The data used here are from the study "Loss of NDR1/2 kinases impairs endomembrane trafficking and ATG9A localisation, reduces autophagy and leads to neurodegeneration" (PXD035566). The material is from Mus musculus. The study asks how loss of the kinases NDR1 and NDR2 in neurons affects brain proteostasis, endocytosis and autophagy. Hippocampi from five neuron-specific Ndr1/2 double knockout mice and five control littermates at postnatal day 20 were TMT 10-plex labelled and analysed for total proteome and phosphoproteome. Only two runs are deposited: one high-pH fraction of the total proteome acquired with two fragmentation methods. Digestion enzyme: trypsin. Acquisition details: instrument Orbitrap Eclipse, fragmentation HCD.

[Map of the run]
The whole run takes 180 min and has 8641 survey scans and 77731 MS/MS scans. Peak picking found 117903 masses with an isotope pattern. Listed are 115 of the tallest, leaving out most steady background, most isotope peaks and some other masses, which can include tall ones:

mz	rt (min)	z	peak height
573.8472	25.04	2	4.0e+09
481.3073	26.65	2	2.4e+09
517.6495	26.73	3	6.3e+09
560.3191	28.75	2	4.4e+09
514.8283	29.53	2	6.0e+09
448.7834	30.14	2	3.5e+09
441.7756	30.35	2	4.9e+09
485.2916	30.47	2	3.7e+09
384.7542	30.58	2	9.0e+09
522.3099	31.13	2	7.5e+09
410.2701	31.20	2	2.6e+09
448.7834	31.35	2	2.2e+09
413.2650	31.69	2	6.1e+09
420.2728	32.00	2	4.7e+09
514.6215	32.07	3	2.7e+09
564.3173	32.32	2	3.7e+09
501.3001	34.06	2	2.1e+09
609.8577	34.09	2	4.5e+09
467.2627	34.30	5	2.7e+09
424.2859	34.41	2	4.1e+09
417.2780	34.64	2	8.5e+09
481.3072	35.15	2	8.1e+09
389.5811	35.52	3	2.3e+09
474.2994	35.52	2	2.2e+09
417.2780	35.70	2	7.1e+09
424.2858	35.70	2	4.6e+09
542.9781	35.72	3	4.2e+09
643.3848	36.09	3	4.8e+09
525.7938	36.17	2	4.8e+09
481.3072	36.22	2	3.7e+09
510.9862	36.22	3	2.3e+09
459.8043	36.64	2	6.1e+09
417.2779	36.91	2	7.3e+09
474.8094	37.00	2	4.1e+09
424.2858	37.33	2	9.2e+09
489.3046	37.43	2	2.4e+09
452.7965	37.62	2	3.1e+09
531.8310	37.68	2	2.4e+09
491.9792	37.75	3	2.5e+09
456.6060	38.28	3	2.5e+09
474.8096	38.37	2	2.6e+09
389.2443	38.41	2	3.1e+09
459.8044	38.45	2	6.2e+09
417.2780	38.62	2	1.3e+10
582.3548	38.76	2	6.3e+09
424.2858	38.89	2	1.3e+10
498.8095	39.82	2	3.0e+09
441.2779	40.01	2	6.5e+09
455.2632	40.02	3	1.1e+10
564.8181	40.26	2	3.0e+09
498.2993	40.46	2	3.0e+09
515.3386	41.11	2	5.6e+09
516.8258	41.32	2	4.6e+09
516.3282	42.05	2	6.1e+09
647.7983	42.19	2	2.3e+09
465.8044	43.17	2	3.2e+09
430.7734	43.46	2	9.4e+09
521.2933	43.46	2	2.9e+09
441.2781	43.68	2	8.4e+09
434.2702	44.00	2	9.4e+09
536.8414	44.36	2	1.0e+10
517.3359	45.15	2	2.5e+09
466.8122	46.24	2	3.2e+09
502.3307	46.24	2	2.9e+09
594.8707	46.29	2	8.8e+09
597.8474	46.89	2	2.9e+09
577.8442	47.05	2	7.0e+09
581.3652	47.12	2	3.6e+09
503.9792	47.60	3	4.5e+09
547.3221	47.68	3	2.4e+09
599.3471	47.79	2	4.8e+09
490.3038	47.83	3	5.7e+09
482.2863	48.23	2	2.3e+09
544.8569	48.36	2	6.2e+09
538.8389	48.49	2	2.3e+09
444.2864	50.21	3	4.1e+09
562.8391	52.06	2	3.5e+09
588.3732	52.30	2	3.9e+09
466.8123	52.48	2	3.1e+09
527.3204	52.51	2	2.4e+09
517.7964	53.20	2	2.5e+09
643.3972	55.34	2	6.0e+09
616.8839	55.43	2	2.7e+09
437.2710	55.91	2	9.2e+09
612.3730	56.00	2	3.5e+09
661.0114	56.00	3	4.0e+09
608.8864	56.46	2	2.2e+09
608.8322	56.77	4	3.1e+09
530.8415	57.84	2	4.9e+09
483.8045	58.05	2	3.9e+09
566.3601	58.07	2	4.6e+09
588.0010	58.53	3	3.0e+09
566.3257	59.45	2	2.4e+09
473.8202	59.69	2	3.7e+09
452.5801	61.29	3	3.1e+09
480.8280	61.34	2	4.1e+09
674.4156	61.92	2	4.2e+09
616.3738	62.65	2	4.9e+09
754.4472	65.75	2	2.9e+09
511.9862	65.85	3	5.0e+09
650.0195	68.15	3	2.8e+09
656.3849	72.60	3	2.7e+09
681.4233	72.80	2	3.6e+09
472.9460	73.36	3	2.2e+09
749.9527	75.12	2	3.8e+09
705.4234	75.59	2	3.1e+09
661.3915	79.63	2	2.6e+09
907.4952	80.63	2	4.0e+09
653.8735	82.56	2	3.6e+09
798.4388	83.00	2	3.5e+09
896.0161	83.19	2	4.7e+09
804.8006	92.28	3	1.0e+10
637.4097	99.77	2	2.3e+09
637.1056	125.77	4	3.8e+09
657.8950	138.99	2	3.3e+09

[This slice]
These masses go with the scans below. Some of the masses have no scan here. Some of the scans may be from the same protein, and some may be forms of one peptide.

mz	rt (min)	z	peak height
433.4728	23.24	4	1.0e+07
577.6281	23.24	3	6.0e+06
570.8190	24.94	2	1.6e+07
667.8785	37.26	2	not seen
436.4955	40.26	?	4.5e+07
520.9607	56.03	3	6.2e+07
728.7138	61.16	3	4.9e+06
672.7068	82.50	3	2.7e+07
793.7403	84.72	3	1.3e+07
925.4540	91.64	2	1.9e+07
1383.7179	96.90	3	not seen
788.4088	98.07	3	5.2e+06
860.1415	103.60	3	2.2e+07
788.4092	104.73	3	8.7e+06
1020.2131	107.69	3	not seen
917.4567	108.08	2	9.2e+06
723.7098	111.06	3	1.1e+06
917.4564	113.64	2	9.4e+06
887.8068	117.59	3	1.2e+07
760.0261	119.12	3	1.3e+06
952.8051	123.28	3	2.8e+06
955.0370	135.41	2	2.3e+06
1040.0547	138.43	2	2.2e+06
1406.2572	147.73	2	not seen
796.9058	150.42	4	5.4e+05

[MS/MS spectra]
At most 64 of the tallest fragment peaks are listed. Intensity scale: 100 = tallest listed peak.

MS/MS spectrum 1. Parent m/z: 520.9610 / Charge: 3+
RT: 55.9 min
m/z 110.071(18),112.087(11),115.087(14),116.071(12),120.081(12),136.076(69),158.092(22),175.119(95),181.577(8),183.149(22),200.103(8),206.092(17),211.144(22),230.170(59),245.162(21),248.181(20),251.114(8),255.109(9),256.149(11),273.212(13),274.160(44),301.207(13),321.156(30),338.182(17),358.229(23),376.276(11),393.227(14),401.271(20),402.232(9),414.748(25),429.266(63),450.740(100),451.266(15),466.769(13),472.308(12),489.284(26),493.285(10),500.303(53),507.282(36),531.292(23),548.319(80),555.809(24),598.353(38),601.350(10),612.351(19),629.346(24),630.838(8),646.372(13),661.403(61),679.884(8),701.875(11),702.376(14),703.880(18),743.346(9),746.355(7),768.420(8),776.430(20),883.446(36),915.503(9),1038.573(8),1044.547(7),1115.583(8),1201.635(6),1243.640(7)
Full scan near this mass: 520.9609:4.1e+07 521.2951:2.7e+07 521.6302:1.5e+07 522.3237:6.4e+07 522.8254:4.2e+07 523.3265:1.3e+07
Sequences that fit: {"(tmt)-AGAAERDLPLYR": "very strong"}
From: Gamma-enolase (Eno2, P17183)
Assignments: imm R-NH3 112.087; imm Y 136.076; y1-NH3 158.092; y1 175.119; int LP-CO 183.149; int GAA 200.103; int LP 211.144; intact tag 230.170; a1 273.212; b1 301.207; y2-NH3 321.156; y2 338.182; b2 358.229; b6^2 393.227; a3 401.271; b3 429.266; b7^2 450.740; y3 451.266; y7^2 466.769; a4 472.308; b4 500.303; b8^2 507.282; y8^2 531.292; y4 548.319; b9^2 555.809; a5 601.350; b10^2 612.351; b5 629.346; y11^2 630.838; y5 661.403; b6-NH3 768.420; y6 776.430; b7-NH3 883.446; y7-NH3 915.503; y8-NH3 1044.547; y9-NH3 1115.583; y11-NH3 1243.640

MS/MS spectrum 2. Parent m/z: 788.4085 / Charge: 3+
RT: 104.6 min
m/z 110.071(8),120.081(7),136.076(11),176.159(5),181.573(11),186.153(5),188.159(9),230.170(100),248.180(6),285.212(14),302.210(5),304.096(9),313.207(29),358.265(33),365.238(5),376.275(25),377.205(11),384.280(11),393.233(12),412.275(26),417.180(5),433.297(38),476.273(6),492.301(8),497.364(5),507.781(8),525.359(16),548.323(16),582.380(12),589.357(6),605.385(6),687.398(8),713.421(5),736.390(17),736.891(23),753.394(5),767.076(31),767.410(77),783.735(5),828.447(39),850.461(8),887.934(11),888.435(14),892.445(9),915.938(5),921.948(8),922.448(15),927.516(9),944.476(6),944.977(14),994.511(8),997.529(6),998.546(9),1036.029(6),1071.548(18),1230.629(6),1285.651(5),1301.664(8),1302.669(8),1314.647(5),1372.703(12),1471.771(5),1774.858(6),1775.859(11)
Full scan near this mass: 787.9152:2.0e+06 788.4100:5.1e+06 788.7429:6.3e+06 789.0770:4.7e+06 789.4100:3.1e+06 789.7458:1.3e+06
Sequences that fit: {"(tmt)-M(ox)VIGMDVAASEFYRDGK(tmt)": "very strong"}
From: Gamma-enolase (Eno2, P17183)
Assignments: imm F 120.081; imm Y 136.076; intact tag 230.170; int GMD 304.096; y1-H2O 358.265; y1 376.275; b1 377.205; b2-CH4SO 412.275; int IGMD 417.180; y2 433.297; b2 476.273; y6^2 507.781; b3-CH4SO 525.359; y3 548.323; b4-CH4SO 582.380; b3 589.357; y4-NH3 687.398; b5-CH4SO 713.421; y11^2 736.390; y11^2 iso1 736.891; p-CH4SO^3 767.076; p-CH4SO^3 iso1 767.410; b6-CH4SO 828.447; y5-NH3 850.461; y14^2 887.934; y14^2 iso1 888.435; b6 892.445; b7-CH4SO 927.516; y15^2 944.476; y6-NH3 997.529; y8 1230.629; y9 1301.664; y9 iso1 1302.669; y10 1372.703; y11 1471.771; y14 1774.858; y14 iso1 1775.859

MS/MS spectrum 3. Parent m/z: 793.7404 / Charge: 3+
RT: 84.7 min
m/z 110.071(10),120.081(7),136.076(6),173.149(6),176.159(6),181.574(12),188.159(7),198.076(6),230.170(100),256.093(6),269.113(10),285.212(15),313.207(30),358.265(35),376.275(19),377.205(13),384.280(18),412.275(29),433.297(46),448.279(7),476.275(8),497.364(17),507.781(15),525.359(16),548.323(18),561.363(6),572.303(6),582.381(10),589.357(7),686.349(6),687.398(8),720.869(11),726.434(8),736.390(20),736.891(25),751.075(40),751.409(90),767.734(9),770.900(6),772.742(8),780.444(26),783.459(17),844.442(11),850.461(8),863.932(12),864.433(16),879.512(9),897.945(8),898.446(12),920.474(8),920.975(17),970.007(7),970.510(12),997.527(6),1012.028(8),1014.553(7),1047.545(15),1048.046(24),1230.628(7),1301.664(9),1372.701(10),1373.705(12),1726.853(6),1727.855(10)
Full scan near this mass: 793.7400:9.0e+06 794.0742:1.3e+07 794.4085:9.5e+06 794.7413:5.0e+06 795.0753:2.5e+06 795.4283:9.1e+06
Compared with scan 2, the neutral mass is about 16.00 Da heavier. The peaks in common include that scan's y1, y2, y3, y6^2, y8, y9, y10 and y11^2.
Sequences that fit: {"(tmt)-M(ox)VIGM(ox)DVAASEFYRDGK(tmt)": "very strong"}
From: Gamma-enolase (Eno2, P17183)
Assignments: imm F 120.081; imm Y 136.076; intact tag 230.170; y1-H2O 358.265; y1 376.275; b1 377.205; b2-CH4SO 412.275; y2 433.297; a2 448.279; b2 476.275; y6^2 507.781; b3-CH4SO 525.359; y3 548.323; a3 561.363; y7^2 572.303; b4-CH4SO 582.381; b3 589.357; y4-NH3 687.398; y11^2 736.390; y11^2 iso1 736.891; b6-CH4SO 844.442; y5-NH3 850.461; y6-NH3 997.527; y6 1014.553; y8 1230.628; y9 1301.664; y10 1372.701; y10 iso1 1373.705; y14-CH4SO 1726.853; y14-CH4SO iso1 1727.855

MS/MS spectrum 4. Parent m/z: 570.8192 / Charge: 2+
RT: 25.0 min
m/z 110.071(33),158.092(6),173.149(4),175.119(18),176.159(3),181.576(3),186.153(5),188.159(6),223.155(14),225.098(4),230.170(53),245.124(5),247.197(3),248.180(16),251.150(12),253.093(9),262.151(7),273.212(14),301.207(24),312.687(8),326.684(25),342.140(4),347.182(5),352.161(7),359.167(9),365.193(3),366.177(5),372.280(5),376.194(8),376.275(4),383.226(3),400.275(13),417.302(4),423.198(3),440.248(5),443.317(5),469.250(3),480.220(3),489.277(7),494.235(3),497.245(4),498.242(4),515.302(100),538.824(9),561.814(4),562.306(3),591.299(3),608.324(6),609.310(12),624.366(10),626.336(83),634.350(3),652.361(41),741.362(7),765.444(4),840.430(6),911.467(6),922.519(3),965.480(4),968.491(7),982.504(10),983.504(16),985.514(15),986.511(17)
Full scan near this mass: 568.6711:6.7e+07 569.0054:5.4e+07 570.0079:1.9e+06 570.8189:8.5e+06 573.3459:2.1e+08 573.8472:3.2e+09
Sequences that fit: {"(tmt)-AVDHINSR": "very strong"}
From: Gamma-enolase (Eno2, P17183)
Assignments: imm H 110.071; y1-NH3 158.092; y1 175.119; int HI-CO 223.155; int DH-CO 225.098; intact tag 230.170; y2-NH3 245.124; int HI 251.150; int DH 253.093; y2 262.151; a1 273.212; b1 301.207; b4^2 326.684; int VDH 352.161; y3-NH3 359.167; int HIN 365.193; int DHI 366.177; a2 372.280; y3 376.194; b5^2 383.226; b2 400.275; b6^2 440.248; int DHIN 480.220; y4 489.277; b3 515.302; p-H2O^2 561.814; p-NH3^2 562.306; y5-H2O 608.324; y5-NH3 609.310; a4 624.366; y5 626.336; b4-H2O 634.350; b4 652.361; y6 741.362; b5 765.444; y7 840.430

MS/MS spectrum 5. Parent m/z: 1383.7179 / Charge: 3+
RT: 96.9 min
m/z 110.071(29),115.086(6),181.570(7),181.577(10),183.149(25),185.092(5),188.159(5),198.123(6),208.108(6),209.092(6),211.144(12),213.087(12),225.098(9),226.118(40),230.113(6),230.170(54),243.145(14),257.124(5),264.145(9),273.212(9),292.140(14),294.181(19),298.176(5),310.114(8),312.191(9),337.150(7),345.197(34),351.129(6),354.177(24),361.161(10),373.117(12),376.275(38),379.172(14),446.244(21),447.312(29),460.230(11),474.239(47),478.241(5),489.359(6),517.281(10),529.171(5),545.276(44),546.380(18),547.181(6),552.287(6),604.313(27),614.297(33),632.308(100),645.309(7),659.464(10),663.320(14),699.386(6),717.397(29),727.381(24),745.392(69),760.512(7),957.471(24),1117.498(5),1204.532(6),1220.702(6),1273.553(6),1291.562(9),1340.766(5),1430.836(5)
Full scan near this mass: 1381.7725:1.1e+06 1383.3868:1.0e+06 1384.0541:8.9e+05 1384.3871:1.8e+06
Sequences that fit: no confident match

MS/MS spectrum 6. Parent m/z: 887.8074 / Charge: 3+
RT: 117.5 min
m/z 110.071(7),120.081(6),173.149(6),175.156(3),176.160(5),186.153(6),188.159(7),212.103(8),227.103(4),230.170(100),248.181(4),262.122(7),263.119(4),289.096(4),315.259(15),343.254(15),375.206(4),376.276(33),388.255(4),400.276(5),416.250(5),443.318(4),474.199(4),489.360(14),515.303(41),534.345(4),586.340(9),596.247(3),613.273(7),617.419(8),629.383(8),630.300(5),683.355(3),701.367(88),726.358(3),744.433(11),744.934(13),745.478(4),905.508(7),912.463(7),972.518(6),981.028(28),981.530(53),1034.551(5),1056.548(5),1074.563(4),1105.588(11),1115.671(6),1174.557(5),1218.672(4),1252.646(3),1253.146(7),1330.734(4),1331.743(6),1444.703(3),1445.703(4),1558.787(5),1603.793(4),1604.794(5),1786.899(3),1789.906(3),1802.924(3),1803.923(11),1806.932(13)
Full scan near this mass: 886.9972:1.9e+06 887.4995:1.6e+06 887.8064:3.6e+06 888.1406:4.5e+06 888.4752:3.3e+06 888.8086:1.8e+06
Sequences that fit: {"(tmt)-LGDADPNFDRLIAEC(cam)QQLK(tmt)": "very strong"}
From: Serine/threonine-protein kinase SIK3 (Sik3, Q6P4S6)
Assignments: imm F 120.081; int PN 212.103; intact tag 230.170; int C(cam)Q 289.096; a1 315.259; b1 343.254; y1 376.276; b2 400.276; int DPNF 474.199; y2 489.360; b3 515.303; b4 586.340; y3 617.419; int PNFDR 630.300; b5-H2O 683.355; b5 701.367; y10^2 744.433; y10^2 iso1 744.934; y4 745.478; y5 905.508; b7 912.463; y14-NH3^2 972.518; y14^2 981.028; y14^2 iso1 981.530; y6 1034.551; y7 1105.588; b9 1174.557; y8 1218.672

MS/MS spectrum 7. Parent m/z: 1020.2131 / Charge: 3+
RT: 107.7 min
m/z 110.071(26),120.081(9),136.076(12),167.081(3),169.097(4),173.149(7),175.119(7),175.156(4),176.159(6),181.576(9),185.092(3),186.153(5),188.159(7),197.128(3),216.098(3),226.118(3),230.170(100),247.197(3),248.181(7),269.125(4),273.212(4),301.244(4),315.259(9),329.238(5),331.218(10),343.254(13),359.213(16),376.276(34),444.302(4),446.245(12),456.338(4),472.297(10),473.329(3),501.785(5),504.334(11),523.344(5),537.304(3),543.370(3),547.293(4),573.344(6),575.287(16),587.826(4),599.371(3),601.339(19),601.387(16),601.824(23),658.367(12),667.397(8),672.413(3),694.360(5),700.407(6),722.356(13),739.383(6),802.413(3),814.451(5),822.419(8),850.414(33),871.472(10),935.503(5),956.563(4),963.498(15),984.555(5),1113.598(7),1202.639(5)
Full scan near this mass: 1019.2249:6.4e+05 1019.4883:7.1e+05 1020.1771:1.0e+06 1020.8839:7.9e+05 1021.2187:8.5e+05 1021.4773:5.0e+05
Sequences that fit: {"(tmt)-DK(tmt)GENAELIYSIEAGNTGNTFK(tmt)": "strong"}
From: Protocadherin Fat 3 (Fat3, Q8BNA6)
Assignments: imm F 120.081; imm Y 136.076; intact tag 230.170; y1 376.276; b5^2 501.785; y2 523.344; b6^2 537.304; b7^2 601.824; b8^2 658.367; b5-H2O 984.555; b7 1202.639

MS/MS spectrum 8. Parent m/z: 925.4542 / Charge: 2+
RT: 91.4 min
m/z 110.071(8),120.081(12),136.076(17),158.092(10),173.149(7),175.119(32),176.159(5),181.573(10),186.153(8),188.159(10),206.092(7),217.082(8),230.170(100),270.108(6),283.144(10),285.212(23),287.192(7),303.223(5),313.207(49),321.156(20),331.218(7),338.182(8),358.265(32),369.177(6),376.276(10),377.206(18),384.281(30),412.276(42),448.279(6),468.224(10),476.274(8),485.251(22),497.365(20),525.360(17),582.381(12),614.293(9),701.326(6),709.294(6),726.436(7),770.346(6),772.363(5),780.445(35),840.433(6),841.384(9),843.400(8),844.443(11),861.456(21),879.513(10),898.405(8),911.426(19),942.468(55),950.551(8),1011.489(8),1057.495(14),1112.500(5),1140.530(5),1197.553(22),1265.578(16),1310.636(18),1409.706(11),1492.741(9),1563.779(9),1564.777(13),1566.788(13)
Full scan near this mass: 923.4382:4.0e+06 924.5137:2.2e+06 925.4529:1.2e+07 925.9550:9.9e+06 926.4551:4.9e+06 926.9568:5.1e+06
Against scan 3, this peptide measures about 529.31 Da lighter. The peaks in common include that scan's b1 and b2. Shifted by that mass: scan 3's y6 to 485.251 (y3 here), y8 to 701.326 (y5 here), y9 to 772.363 (y6 here), y10 to 843.400 (y7 here).
Sequences that fit: {"(tmt)-M(ox)VIGM(ox)DVAASEFYR": "very strong"}
From: Gamma-enolase (Eno2, P17183)
Assignments: imm F 120.081; imm Y 136.076; y1-NH3 158.092; y1 175.119; intact tag 230.170; y2-NH3 321.156; y2 338.182; b1 377.206; b2-CH4SO 412.276; a2 448.279; y3-NH3 468.224; b2 476.274; y3 485.251; b3-CH4SO 525.360; b4-CH4SO 582.381; y4 614.293; y5 701.326; y6 772.363; y7 843.400; b6-CH4SO 844.443; y8 942.468; y9 1057.495; y10-CH4SO 1140.530; y11-CH4SO 1197.553; y12-CH4SO 1310.636; y13-CH4SO 1409.706

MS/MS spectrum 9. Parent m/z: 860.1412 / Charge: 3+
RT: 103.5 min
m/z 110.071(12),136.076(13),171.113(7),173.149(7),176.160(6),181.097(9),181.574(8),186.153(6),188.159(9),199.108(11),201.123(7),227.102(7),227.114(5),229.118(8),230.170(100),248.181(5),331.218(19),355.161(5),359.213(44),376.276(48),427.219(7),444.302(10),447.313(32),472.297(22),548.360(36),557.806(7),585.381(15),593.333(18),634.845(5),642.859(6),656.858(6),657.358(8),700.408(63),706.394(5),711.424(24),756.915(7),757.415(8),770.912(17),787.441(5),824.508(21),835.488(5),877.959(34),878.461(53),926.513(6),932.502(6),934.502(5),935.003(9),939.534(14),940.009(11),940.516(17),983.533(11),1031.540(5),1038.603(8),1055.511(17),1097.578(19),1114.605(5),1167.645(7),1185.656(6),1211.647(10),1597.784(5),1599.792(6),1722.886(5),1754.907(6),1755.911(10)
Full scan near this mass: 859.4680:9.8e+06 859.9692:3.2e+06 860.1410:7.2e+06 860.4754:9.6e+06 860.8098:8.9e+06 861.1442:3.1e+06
Sequences that fit: {"(tmt)-EILDSRGNPTVEVDLYTAK(tmt)": "very strong"}
From: Gamma-enolase (Eno2, P17183)
Assignments: imm Y 136.076; int PT-CO 171.113; int PT-H2O 181.097; int PT 199.108; int TV 201.123; int LD 229.118; intact tag 230.170; a1 331.218; b1 359.213; y1 376.276; int PTVE 427.219; a2 444.302; y2 447.313; b2 472.297; y3 548.360; b8^2 557.806; b3 585.381; b10^2 656.858; b10^2 iso1 657.358; b4 700.408; b11^2 706.394; y4 711.424; b12^2 770.912; b5 787.441; y5 824.508; b14^2 877.959; b14^2 iso1 878.461; b6-NH3 926.513; b15^2 934.502; b15^2 iso1 935.003; y6 939.534; y15^2 940.009; y15^2 iso1 940.516; b7-NH3 983.533; y7 1038.603; b8-NH3 1097.578; b8 1114.605; y8 1167.645; b9 1211.647; b14 1754.907; b14 iso1 1755.911

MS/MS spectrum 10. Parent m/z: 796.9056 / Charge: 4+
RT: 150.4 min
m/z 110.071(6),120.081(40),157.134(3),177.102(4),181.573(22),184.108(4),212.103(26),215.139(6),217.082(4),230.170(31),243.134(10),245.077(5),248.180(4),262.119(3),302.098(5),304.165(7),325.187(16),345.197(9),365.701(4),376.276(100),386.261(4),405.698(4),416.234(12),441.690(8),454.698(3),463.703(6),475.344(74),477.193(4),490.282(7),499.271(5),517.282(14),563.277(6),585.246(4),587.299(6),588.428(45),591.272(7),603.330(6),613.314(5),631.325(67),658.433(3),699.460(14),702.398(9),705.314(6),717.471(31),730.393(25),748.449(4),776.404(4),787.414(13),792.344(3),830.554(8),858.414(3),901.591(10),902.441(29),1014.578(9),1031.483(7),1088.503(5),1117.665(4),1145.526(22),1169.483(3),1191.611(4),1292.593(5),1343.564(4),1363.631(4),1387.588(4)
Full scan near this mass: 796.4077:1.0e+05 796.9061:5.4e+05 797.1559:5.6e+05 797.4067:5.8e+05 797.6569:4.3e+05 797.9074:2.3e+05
Sequences that fit: no confident match

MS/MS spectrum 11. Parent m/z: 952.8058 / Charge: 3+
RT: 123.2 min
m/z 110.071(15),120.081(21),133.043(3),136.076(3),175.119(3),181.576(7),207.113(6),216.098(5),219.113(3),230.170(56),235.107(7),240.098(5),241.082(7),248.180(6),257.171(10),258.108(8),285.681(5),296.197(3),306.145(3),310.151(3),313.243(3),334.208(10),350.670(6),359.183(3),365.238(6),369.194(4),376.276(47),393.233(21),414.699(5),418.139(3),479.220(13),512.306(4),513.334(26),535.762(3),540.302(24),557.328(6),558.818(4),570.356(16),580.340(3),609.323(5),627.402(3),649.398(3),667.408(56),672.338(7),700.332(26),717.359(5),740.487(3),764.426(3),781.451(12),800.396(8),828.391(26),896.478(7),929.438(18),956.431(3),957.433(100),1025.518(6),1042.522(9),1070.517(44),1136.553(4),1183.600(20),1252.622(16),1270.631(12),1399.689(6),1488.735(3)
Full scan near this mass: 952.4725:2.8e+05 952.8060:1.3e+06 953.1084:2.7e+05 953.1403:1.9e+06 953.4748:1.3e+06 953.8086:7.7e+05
Sequences that fit: {"(tmt)-YFC(cam)QEILSFASQQEDNPGHK(tmt)": "very strong"}
From: Trafficking protein particle complex subunit 10 (Trappc10, Q3TLI0)
Assignments: imm H 110.071; imm F 120.081; imm C(cam) 133.043; imm Y 136.076; int SF-CO 207.113; int SQ 216.098; int FA 219.113; intact tag 230.170; int SF 235.107; int QE-H2O 240.098; y2^2 257.171; int QE 258.108; y3^2 285.681; int SFA 306.145; y4^2 334.208; a1 365.238; y1 376.276; b1 393.233; int C(cam)QE 418.139; a2 512.306; y2 513.334; b2 540.302; y3 570.356; y4-H2O 649.398; y4 667.408; a3 672.338; b3 700.332; y5-NH3 764.426; y5 781.451; a4 800.396; b4 828.391; y6 896.478; a5 929.438; b5 957.433; y7 1025.518; a6 1042.522; b6 1070.517; y8-NH3 1136.553; b7 1183.600; b8-H2O 1252.622; b8 1270.631; b9-H2O 1399.689; b10 1488.735

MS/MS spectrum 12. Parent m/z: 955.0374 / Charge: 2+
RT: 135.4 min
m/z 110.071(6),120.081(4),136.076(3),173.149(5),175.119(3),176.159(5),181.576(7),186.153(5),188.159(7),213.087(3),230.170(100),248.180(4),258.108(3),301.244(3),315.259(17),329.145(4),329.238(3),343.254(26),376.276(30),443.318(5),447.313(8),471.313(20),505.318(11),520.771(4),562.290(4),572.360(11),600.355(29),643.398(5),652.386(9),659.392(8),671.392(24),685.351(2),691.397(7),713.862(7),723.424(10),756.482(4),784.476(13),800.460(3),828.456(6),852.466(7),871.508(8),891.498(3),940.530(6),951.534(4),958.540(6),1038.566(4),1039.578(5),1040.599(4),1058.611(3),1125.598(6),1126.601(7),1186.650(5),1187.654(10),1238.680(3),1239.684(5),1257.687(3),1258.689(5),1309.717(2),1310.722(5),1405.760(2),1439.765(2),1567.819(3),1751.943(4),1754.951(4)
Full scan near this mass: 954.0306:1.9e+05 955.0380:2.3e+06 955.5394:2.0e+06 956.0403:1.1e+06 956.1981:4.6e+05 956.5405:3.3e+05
Sequences that fit: {"(tmt)-LQEALSSVEAFEK(tmt)": "very strong"}
From: Trafficking protein particle complex subunit 10 (Trappc10, Q3TLI0)
Assignments: imm F 120.081; intact tag 230.170; int QE 258.108; a1 315.259; int QEA 329.145; b1 343.254; y1 376.276; a2 443.318; b2 471.313; y2 505.318; a3 572.360; b3 600.355; a4 643.398; y3 652.386; b4 671.392; y4 723.424; a5 756.482; b5 784.476; y5 852.466; b6 871.508; b7-H2O 940.530; y6 951.534; b7 958.540; y7 1038.566; y7 iso1 1039.578; y8 1125.598; y8 iso1 1126.601; b9 1186.650; y9 1238.680; b10-H2O 1239.684; b10 1257.687; y10 1309.717

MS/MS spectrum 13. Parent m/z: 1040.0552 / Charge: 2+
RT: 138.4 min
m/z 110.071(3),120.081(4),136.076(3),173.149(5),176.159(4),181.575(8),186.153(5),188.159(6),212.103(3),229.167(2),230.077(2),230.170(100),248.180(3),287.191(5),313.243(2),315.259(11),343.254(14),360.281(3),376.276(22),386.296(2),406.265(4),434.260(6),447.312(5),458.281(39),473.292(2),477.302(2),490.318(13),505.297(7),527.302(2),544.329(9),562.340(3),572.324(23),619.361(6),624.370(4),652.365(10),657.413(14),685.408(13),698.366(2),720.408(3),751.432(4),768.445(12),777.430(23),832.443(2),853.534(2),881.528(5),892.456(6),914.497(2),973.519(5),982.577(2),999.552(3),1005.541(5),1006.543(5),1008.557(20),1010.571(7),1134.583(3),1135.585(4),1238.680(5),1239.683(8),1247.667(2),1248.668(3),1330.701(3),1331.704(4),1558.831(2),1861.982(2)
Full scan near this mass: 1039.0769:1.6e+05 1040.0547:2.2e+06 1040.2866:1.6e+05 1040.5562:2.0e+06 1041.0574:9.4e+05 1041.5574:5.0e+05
Sequences that fit: {"(tmt)-LDNLM(ox)LELDGTENK(tmt)": "very strong"}
From: Gamma-enolase (Eno2, P17183)
Assignments: intact tag 230.170; a1 315.259; b1 343.254; y1 376.276; b2 458.281; y2-NH3 473.292; y2 490.318; a3 544.329; b3 572.324; y3 619.361; a4 657.413; b4 685.408; y4 720.408; b5-CH4SO 768.445; y5 777.430; b5 832.443; b6-CH4SO 881.528; y6 892.456; y7 1005.541; y7 iso1 1006.543; b7-CH4SO 1010.571; y8 1134.583; y8 iso1 1135.585; b9-CH4SO 1238.680; b9-CH4SO iso1 1239.683; y9 1247.667; y9 iso1 1248.668; y10-CH4SO 1330.701; y10-CH4SO iso1 1331.704
Likely also present: (tmt)-GFAFVYFENVDDAK(tmt) (2+, m/z 1040.54): b2 434.260; y2 447.312; b3 505.297; y3 562.340; b4 652.365; b5 751.432; b6 914.497

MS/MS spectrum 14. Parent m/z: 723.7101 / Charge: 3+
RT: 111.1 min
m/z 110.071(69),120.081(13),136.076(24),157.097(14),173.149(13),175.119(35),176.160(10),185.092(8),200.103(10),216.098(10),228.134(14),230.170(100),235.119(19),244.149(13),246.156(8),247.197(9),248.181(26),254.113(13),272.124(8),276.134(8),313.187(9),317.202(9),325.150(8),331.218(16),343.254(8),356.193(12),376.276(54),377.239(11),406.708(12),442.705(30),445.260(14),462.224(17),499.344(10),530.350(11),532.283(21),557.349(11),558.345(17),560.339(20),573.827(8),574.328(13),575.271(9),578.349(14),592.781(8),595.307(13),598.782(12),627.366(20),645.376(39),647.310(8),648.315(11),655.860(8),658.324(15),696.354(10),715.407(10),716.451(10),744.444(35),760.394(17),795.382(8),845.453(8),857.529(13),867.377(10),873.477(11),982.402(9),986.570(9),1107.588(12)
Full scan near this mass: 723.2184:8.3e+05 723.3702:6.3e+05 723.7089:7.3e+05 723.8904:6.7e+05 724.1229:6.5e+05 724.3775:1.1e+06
Sequences that fit: {"(tmt)-TGGISVLEALDYETC(cam)RR": "very strong"}
From: Protocadherin Fat 3 (Fat3, Q8BNA6)
Assignments: imm Y 136.076; y1 175.119; int GGI 228.134; intact tag 230.170; b1 331.218; y6^2 442.705; b3 445.260; a4 530.350; b4 558.345; y4-NH3 575.271; b5-H2O 627.366; b5 645.376; a6 716.451; b6 744.444; b7 857.529; y6-NH3 867.377; y7-NH3 982.402; b8 986.570

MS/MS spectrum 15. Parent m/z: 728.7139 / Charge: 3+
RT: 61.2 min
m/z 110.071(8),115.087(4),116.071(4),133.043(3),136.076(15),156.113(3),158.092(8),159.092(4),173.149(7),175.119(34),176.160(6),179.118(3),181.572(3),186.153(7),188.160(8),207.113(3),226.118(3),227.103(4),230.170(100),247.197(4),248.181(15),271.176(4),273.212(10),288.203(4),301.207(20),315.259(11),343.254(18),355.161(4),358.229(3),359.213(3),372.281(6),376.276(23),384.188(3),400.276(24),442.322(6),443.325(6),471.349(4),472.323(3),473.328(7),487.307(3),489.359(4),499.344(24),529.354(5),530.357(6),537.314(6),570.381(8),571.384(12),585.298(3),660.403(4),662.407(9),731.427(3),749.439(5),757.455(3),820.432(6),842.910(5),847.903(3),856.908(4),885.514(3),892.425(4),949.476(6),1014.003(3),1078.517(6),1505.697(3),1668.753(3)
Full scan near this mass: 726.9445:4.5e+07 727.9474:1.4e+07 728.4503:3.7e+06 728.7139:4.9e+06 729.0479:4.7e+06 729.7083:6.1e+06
Sequences that fit: {"(tmt)-AVVYSNSREEC(cam)STALLR": "very strong"}
From: Trafficking protein particle complex subunit 10 (Trappc10, Q3TLI0)
Assignments: imm C(cam) 133.043; imm Y 136.076; y1-NH3 158.092; y1 175.119; intact tag 230.170; y2-NH3 271.176; a1 273.212; y2 288.203; b1 301.207; a2 372.281; b2 400.276; a3 471.349; y4 472.323; b3 499.344; y6 660.403; b4 662.407; b5-H2O 731.427; b5 749.439; y7 820.432; b13-H2O^2 847.903; b13^2 856.908; b14^2 892.425; y8 949.476; y9 1078.517; y13-NH3 1505.697; y14-NH3 1668.753

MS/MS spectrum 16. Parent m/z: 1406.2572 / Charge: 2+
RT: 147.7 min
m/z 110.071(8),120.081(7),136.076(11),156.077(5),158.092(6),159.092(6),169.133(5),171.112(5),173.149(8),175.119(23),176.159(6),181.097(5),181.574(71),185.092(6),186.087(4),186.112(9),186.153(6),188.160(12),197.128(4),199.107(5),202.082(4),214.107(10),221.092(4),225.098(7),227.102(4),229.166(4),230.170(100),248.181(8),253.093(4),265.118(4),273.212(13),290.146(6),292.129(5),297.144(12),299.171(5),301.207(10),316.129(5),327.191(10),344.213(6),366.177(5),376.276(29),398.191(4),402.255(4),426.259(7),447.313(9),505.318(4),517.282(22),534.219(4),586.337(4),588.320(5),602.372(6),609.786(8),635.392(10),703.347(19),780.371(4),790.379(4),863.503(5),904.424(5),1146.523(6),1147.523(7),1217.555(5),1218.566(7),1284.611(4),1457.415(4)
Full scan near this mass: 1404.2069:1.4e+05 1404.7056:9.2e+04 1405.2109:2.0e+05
Sequences that fit: {"(tmt)-ATDADSNQNALLVYQIVESTAK(tmt) selected as M+2": "very strong"}
From: Protocadherin Fat 3 (Fat3, Q8BNA6)
Assignments: imm Y 136.076; intact tag 230.170; a1 273.212; int NAL 299.171; b1 301.207; y1 376.276; b2 402.255; y2 447.313; b3 517.282; b4 588.320; y4 635.392; b5 703.347; b6 790.379; y6 863.503; b7 904.424; b9 1146.523; b9 iso1 1147.523; b10 1217.555; b10 iso1 1218.566

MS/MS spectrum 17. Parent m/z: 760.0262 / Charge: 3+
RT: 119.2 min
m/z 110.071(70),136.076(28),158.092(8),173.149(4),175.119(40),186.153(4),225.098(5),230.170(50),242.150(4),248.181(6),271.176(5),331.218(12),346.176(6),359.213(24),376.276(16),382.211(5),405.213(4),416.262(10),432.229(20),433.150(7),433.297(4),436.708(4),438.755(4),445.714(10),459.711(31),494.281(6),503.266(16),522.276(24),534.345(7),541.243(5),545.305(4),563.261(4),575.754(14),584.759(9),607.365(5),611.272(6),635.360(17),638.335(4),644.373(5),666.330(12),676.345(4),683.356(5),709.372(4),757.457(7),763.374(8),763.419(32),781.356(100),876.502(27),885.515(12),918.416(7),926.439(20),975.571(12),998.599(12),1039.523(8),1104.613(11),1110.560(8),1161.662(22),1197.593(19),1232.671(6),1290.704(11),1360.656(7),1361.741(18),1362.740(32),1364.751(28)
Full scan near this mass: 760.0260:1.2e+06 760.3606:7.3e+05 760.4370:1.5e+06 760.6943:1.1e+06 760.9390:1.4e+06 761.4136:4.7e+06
Sequences that fit: {"(tmt)-SDAYDHYSAIYSLLC(cam)DR": "very strong"}
From: Serine/threonine-protein kinase SIK3 (Sik3, Q6P4S6)
Assignments: imm H 110.071; imm Y 136.076; y1-NH3 158.092; y1 175.119; intact tag 230.170; b2 432.229; y3-NH3 433.150; b6^2 459.711; b3 503.266; b7^2 541.243; y4 563.261; b8-H2O^2 575.754; b8^2 584.759; b9-H2O^2 611.272; a4 638.335; b4 666.330; y5 676.345; y6 763.374; b5 781.356; b6 918.416; y7 926.439; y8 1039.523; y9 1110.560; y10 1197.593; y11 1360.656
Likely also present: (tmt)-EYIQLVEQLR (2+, m/z 760.44): y3 416.262; b2 522.276; y4 545.305; b3 635.360; y5 644.373; y6 757.457; b4 763.419; b5 876.502; y7 885.515; b6 975.571; y8 998.599; b7 1104.613; y9 1161.662; b8 1232.671

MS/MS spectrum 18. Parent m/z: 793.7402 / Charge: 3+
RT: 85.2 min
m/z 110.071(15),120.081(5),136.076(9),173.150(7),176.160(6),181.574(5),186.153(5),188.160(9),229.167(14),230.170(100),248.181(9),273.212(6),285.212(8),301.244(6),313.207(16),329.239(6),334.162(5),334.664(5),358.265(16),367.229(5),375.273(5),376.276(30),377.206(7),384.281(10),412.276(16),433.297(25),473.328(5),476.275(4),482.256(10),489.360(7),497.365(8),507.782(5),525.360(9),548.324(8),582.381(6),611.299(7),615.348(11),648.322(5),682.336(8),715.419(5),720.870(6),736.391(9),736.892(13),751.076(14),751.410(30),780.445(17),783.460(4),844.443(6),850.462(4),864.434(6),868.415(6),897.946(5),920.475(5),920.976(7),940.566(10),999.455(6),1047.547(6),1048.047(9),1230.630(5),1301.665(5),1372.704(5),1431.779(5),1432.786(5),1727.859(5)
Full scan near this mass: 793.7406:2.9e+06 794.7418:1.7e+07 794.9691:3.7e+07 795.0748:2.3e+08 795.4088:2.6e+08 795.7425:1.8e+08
The same precursor as scan 3. Shared peaks include scan 3's y1, y2, y3, y6^2, y8, y9, y10 and y11^2.
Sequences that fit: {"(tmt)-M(ox)VIGM(ox)DVAASEFYRDGK(tmt)": "very strong"}
From: Gamma-enolase (Eno2, P17183)
Assignments: imm F 120.081; imm Y 136.076; intact tag 230.170; y1-H2O 358.265; y1 376.276; b1 377.206; b2-CH4SO 412.276; y2 433.297; b2 476.275; y6^2 507.782; b3-CH4SO 525.360; y3 548.324; b4-CH4SO 582.381; y11^2 736.391; y11^2 iso1 736.892; b6-CH4SO 844.443; y5-NH3 850.462; y8 1230.630; y9 1301.665; y10 1372.704

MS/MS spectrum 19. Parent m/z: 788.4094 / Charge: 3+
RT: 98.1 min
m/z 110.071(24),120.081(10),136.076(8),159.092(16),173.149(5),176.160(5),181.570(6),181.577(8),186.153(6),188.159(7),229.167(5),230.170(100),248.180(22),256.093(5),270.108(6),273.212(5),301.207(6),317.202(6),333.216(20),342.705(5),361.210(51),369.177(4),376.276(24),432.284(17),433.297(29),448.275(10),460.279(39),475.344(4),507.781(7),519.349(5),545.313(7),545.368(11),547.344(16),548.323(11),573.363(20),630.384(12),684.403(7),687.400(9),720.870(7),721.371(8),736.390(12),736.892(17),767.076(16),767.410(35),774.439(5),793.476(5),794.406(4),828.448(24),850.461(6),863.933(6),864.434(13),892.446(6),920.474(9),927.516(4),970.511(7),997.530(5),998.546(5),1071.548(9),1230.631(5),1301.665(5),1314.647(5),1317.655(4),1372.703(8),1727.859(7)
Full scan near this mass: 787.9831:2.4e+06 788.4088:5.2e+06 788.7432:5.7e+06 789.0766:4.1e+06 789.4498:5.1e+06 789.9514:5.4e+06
The same precursor as scan 2, but 7 min earlier. A modification may sit on another residue here, which would move the fragments between the two sites. The peaks in common include scan 2's y1, y2, y3, y6^2, y8, y9, y10 and y11^2.
Sequences that fit: {"(tmt)-MVIGM(ox)DVAASEFYRDGK(tmt)": "very strong"}
From: Gamma-enolase (Eno2, P17183)
Assignments: imm F 120.081; imm Y 136.076; intact tag 230.170; a1 333.216; b1 361.210; y1 376.276; a2 432.284; y2 433.297; b2 460.279; y6^2 507.781; a3 545.368; y3 548.323; b3 573.363; b4 630.384; y4-NH3 687.400; y11^2 736.390; y11^2 iso1 736.892; p-CH4SO^3 767.076; p-CH4SO^3 iso1 767.410; b6-CH4SO 828.448; y5-NH3 850.461; b6 892.446; b7-CH4SO 927.516; y6-NH3 997.530; y8 1230.631; y9 1301.665; y10 1372.703

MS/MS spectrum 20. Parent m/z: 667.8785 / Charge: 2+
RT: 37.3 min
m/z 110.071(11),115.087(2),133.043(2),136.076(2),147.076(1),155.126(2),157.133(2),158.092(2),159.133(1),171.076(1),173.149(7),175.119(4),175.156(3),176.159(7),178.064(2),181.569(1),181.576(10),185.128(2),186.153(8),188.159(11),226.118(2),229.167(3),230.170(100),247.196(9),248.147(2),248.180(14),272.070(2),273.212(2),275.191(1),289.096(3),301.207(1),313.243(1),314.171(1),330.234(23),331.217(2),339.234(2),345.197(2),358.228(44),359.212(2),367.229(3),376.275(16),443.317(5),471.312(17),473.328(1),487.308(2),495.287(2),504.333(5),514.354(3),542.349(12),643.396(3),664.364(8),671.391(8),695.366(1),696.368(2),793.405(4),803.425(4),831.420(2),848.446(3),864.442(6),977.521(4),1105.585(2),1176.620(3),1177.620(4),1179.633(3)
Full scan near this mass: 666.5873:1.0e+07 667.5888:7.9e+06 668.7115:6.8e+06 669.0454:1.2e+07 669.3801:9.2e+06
Sequences that fit: {"(tmt)-QLAEC(cam)QK(tmt)": "very strong"}
From: Trafficking protein particle complex subunit 10 (Trappc10, Q3TLI0)
Assignments: imm C(cam) 133.043; intact tag 230.170; int LAE 314.171; a1 330.234; b1 358.228; y1 376.275; a2 443.317; b2 471.312; y2-NH3 487.308; y2 504.333; a3 514.354; b3 542.349; a4 643.396; y3 664.364; b4 671.391; y4 793.405; a5 803.425; b5 831.420; y5 864.442; y6 977.521

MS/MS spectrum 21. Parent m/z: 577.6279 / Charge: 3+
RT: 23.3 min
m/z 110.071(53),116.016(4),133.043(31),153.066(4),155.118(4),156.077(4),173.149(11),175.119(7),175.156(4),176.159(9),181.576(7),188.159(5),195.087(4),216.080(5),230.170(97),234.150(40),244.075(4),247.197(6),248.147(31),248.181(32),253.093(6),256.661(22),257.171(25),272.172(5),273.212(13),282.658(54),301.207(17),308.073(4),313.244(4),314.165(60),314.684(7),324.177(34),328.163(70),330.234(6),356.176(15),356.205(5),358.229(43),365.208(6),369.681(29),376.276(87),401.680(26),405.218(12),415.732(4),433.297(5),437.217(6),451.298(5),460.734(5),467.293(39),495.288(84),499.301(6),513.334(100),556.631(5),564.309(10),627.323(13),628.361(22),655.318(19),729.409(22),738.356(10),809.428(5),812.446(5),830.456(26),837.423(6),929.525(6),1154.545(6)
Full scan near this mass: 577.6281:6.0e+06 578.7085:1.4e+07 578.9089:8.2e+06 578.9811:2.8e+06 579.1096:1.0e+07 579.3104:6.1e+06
Sequences that fit: {"(tmt)-AGHC(cam)M(ox)VTTDHK(tmt)": "very strong"}
From: Trafficking protein particle complex subunit 10 (Trappc10, Q3TLI0)
Assignments: imm H 110.071; imm C(cam) 133.043; int GH 195.087; intact tag 230.170; b3^2 248.147; int DH 253.093; y2^2 257.171; a1 273.212; b1 301.207; int C(cam)M(ox) 308.073; y3^2 314.684; b4^2 328.163; a2 330.234; y4-H2O^2 356.205; b2 358.229; y4^2 365.208; y1 376.276; b5^2 401.680; y5^2 415.732; a3 467.293; b3 495.288; y2 513.334; a4 627.323; y3 628.361; b4 655.318; y4 729.409; b5-CH4SO 738.356; y5-H2O 812.446; y5 830.456; b6-CH4SO 837.423; y6 929.525; b9-CH4SO 1154.545

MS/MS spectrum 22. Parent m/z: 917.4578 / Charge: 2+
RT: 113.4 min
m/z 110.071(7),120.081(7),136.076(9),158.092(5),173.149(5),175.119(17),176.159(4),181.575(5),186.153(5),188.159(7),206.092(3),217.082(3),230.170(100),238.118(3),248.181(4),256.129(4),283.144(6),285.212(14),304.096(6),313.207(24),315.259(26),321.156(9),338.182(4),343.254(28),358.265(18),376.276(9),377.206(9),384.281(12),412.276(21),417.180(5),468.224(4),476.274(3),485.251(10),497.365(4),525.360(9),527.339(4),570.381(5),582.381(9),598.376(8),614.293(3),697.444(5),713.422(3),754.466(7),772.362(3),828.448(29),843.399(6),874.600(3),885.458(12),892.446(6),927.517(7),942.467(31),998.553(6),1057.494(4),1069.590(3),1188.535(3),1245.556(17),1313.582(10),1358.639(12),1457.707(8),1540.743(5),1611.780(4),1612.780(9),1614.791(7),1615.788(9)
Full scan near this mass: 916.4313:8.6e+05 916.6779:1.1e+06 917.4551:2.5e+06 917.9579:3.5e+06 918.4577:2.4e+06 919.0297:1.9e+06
Against scan 8, the neutral mass is about 15.99 Da lighter. The peaks in common include that scan's y1, y2, y3, y4, y6, y7, y8 and y9.
Sequences that fit: {"(tmt)-M(ox)VIGMDVAASEFYR": "very strong"}
From: Gamma-enolase (Eno2, P17183)
Assignments: imm F 120.081; imm Y 136.076; y1-NH3 158.092; y1 175.119; intact tag 230.170; int GMD 304.096; y2-NH3 321.156; y2 338.182; b1 377.206; b2-CH4SO 412.276; int IGMD 417.180; y3-NH3 468.224; b2 476.274; y3 485.251; b3-CH4SO 525.360; b4-CH4SO 582.381; y4 614.293; b5-CH4SO 713.422; y6 772.362; b6-CH4SO 828.448; y7 843.399; p-CH4SO^2 885.458; b6 892.446; b7-CH4SO 927.517; y8 942.467; b8-CH4SO 998.553; y9 1057.494; b9-CH4SO 1069.590; y10 1188.535; y11 1245.556; y12 1358.639; y13 1457.707

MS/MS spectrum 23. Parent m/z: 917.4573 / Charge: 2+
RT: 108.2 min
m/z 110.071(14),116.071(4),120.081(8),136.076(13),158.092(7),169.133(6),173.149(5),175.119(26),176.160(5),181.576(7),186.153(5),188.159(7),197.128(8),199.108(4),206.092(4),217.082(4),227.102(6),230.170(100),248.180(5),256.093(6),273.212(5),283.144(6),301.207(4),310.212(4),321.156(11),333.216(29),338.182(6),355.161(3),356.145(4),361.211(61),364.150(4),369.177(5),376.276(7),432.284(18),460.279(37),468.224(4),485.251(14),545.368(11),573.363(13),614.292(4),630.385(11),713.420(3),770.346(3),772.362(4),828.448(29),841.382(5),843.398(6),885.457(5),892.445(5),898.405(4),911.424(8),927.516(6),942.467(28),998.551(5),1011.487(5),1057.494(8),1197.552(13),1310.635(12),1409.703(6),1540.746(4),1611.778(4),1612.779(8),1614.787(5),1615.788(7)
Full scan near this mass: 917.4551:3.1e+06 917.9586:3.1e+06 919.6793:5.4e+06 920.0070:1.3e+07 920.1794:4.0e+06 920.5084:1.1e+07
The same precursor as scan 22, but 5 min earlier. A modification may sit on another residue here, which would move the fragments between the two sites. The peaks in common include scan 22's y1, y2, y3, y4, y6, y7, y8 and y9.
Sequences that fit: {"(tmt)-MVIGM(ox)DVAASEFYR": "very strong"}
From: Gamma-enolase (Eno2, P17183)
Assignments: imm F 120.081; imm Y 136.076; y1-NH3 158.092; y1 175.119; int SE 217.082; intact tag 230.170; y2-NH3 321.156; a1 333.216; y2 338.182; b1 361.211; int SEF 364.150; a2 432.284; b2 460.279; y3-NH3 468.224; y3 485.251; a3 545.368; b3 573.363; y4 614.292; b4 630.385; b5-CH4SO 713.420; y6 772.362; b6-CH4SO 828.448; y7 843.398; p-CH4SO^2 885.457; b6 892.445; b7-CH4SO 927.516; y8 942.467; b8-CH4SO 998.551; y9 1057.494; y11-CH4SO 1197.552; y12-CH4SO 1310.635; y13-CH4SO 1409.703

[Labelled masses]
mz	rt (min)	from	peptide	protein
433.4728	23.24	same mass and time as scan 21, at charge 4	(tmt)-AGHC(cam)M(ox)VTTDHK(tmt)	Trappc10
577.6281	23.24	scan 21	(tmt)-AGHC(cam)M(ox)VTTDHK(tmt)	Trappc10
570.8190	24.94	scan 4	(tmt)-AVDHINSR	Eno2
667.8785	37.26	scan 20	(tmt)-QLAEC(cam)QK(tmt)	Trappc10
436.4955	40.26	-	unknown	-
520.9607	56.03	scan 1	(tmt)-AGAAERDLPLYR	Eno2
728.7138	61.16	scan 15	(tmt)-AVVYSNSREEC(cam)STALLR	Trappc10
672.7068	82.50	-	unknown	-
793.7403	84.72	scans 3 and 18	(tmt)-M(ox)VIGM(ox)DVAASEFYRDGK(tmt)	Eno2
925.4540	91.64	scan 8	(tmt)-M(ox)VIGM(ox)DVAASEFYR	Eno2
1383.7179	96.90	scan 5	unknown	-
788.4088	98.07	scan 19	(tmt)-MVIGM(ox)DVAASEFYRDGK(tmt)	Eno2
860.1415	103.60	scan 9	(tmt)-EILDSRGNPTVEVDLYTAK(tmt)	Eno2
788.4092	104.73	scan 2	(tmt)-M(ox)VIGMDVAASEFYRDGK(tmt)	Eno2
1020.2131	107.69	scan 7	(tmt)-DK(tmt)GENAELIYSIEAGNTGNTFK(tmt)	Fat3
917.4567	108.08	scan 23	(tmt)-MVIGM(ox)DVAASEFYR	Eno2
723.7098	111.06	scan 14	(tmt)-TGGISVLEALDYETC(cam)RR	Fat3
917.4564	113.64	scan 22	(tmt)-M(ox)VIGMDVAASEFYR	Eno2
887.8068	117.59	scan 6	(tmt)-LGDADPNFDRLIAEC(cam)QQLK(tmt)	Sik3
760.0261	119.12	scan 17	(tmt)-SDAYDHYSAIYSLLC(cam)DR	Sik3
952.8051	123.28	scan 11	(tmt)-YFC(cam)QEILSFASQQEDNPGHK(tmt)	Trappc10
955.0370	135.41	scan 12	(tmt)-LQEALSSVEAFEK(tmt)	Trappc10
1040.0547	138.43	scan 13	(tmt)-LDNLM(ox)LELDGTENK(tmt)	Eno2
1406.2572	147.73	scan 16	(tmt)-ATDADSNQNALLVYQIVESTAK(tmt) selected as M+2	Fat3
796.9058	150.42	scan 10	unknown	-

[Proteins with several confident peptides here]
- Scans 1, 2, 3, 4, 8, 9, 13, 18, 19, 22 and 23: 6 peptides of Gamma-enolase (Eno2, P17183). These scans cover residues 10-28, 65-72, 90-103, 121-132 and 240-256 of its 434 residues.
- Scans 6 and 17: 2 peptides of Serine/threonine-protein kinase SIK3 (Sik3, Q6P4S6). These scans cover residues 319-337 and 369-385 of its 1369 residues.
- Scans 7, 14 and 16: 3 peptides of Protocadherin Fat 3 (Fat3, Q8BNA6). These scans cover residues 1593-1614, 1799-1820 and 3289-3305 of its 4555 residues.
- Scans 11, 12, 15, 20 and 21: 5 peptides of Trafficking protein particle complex subunit 10 (Trappc10, Q3TLI0). These scans cover residues 444-456, 524-530, 558-577, 838-854 and 912-922 of its 1258 residues.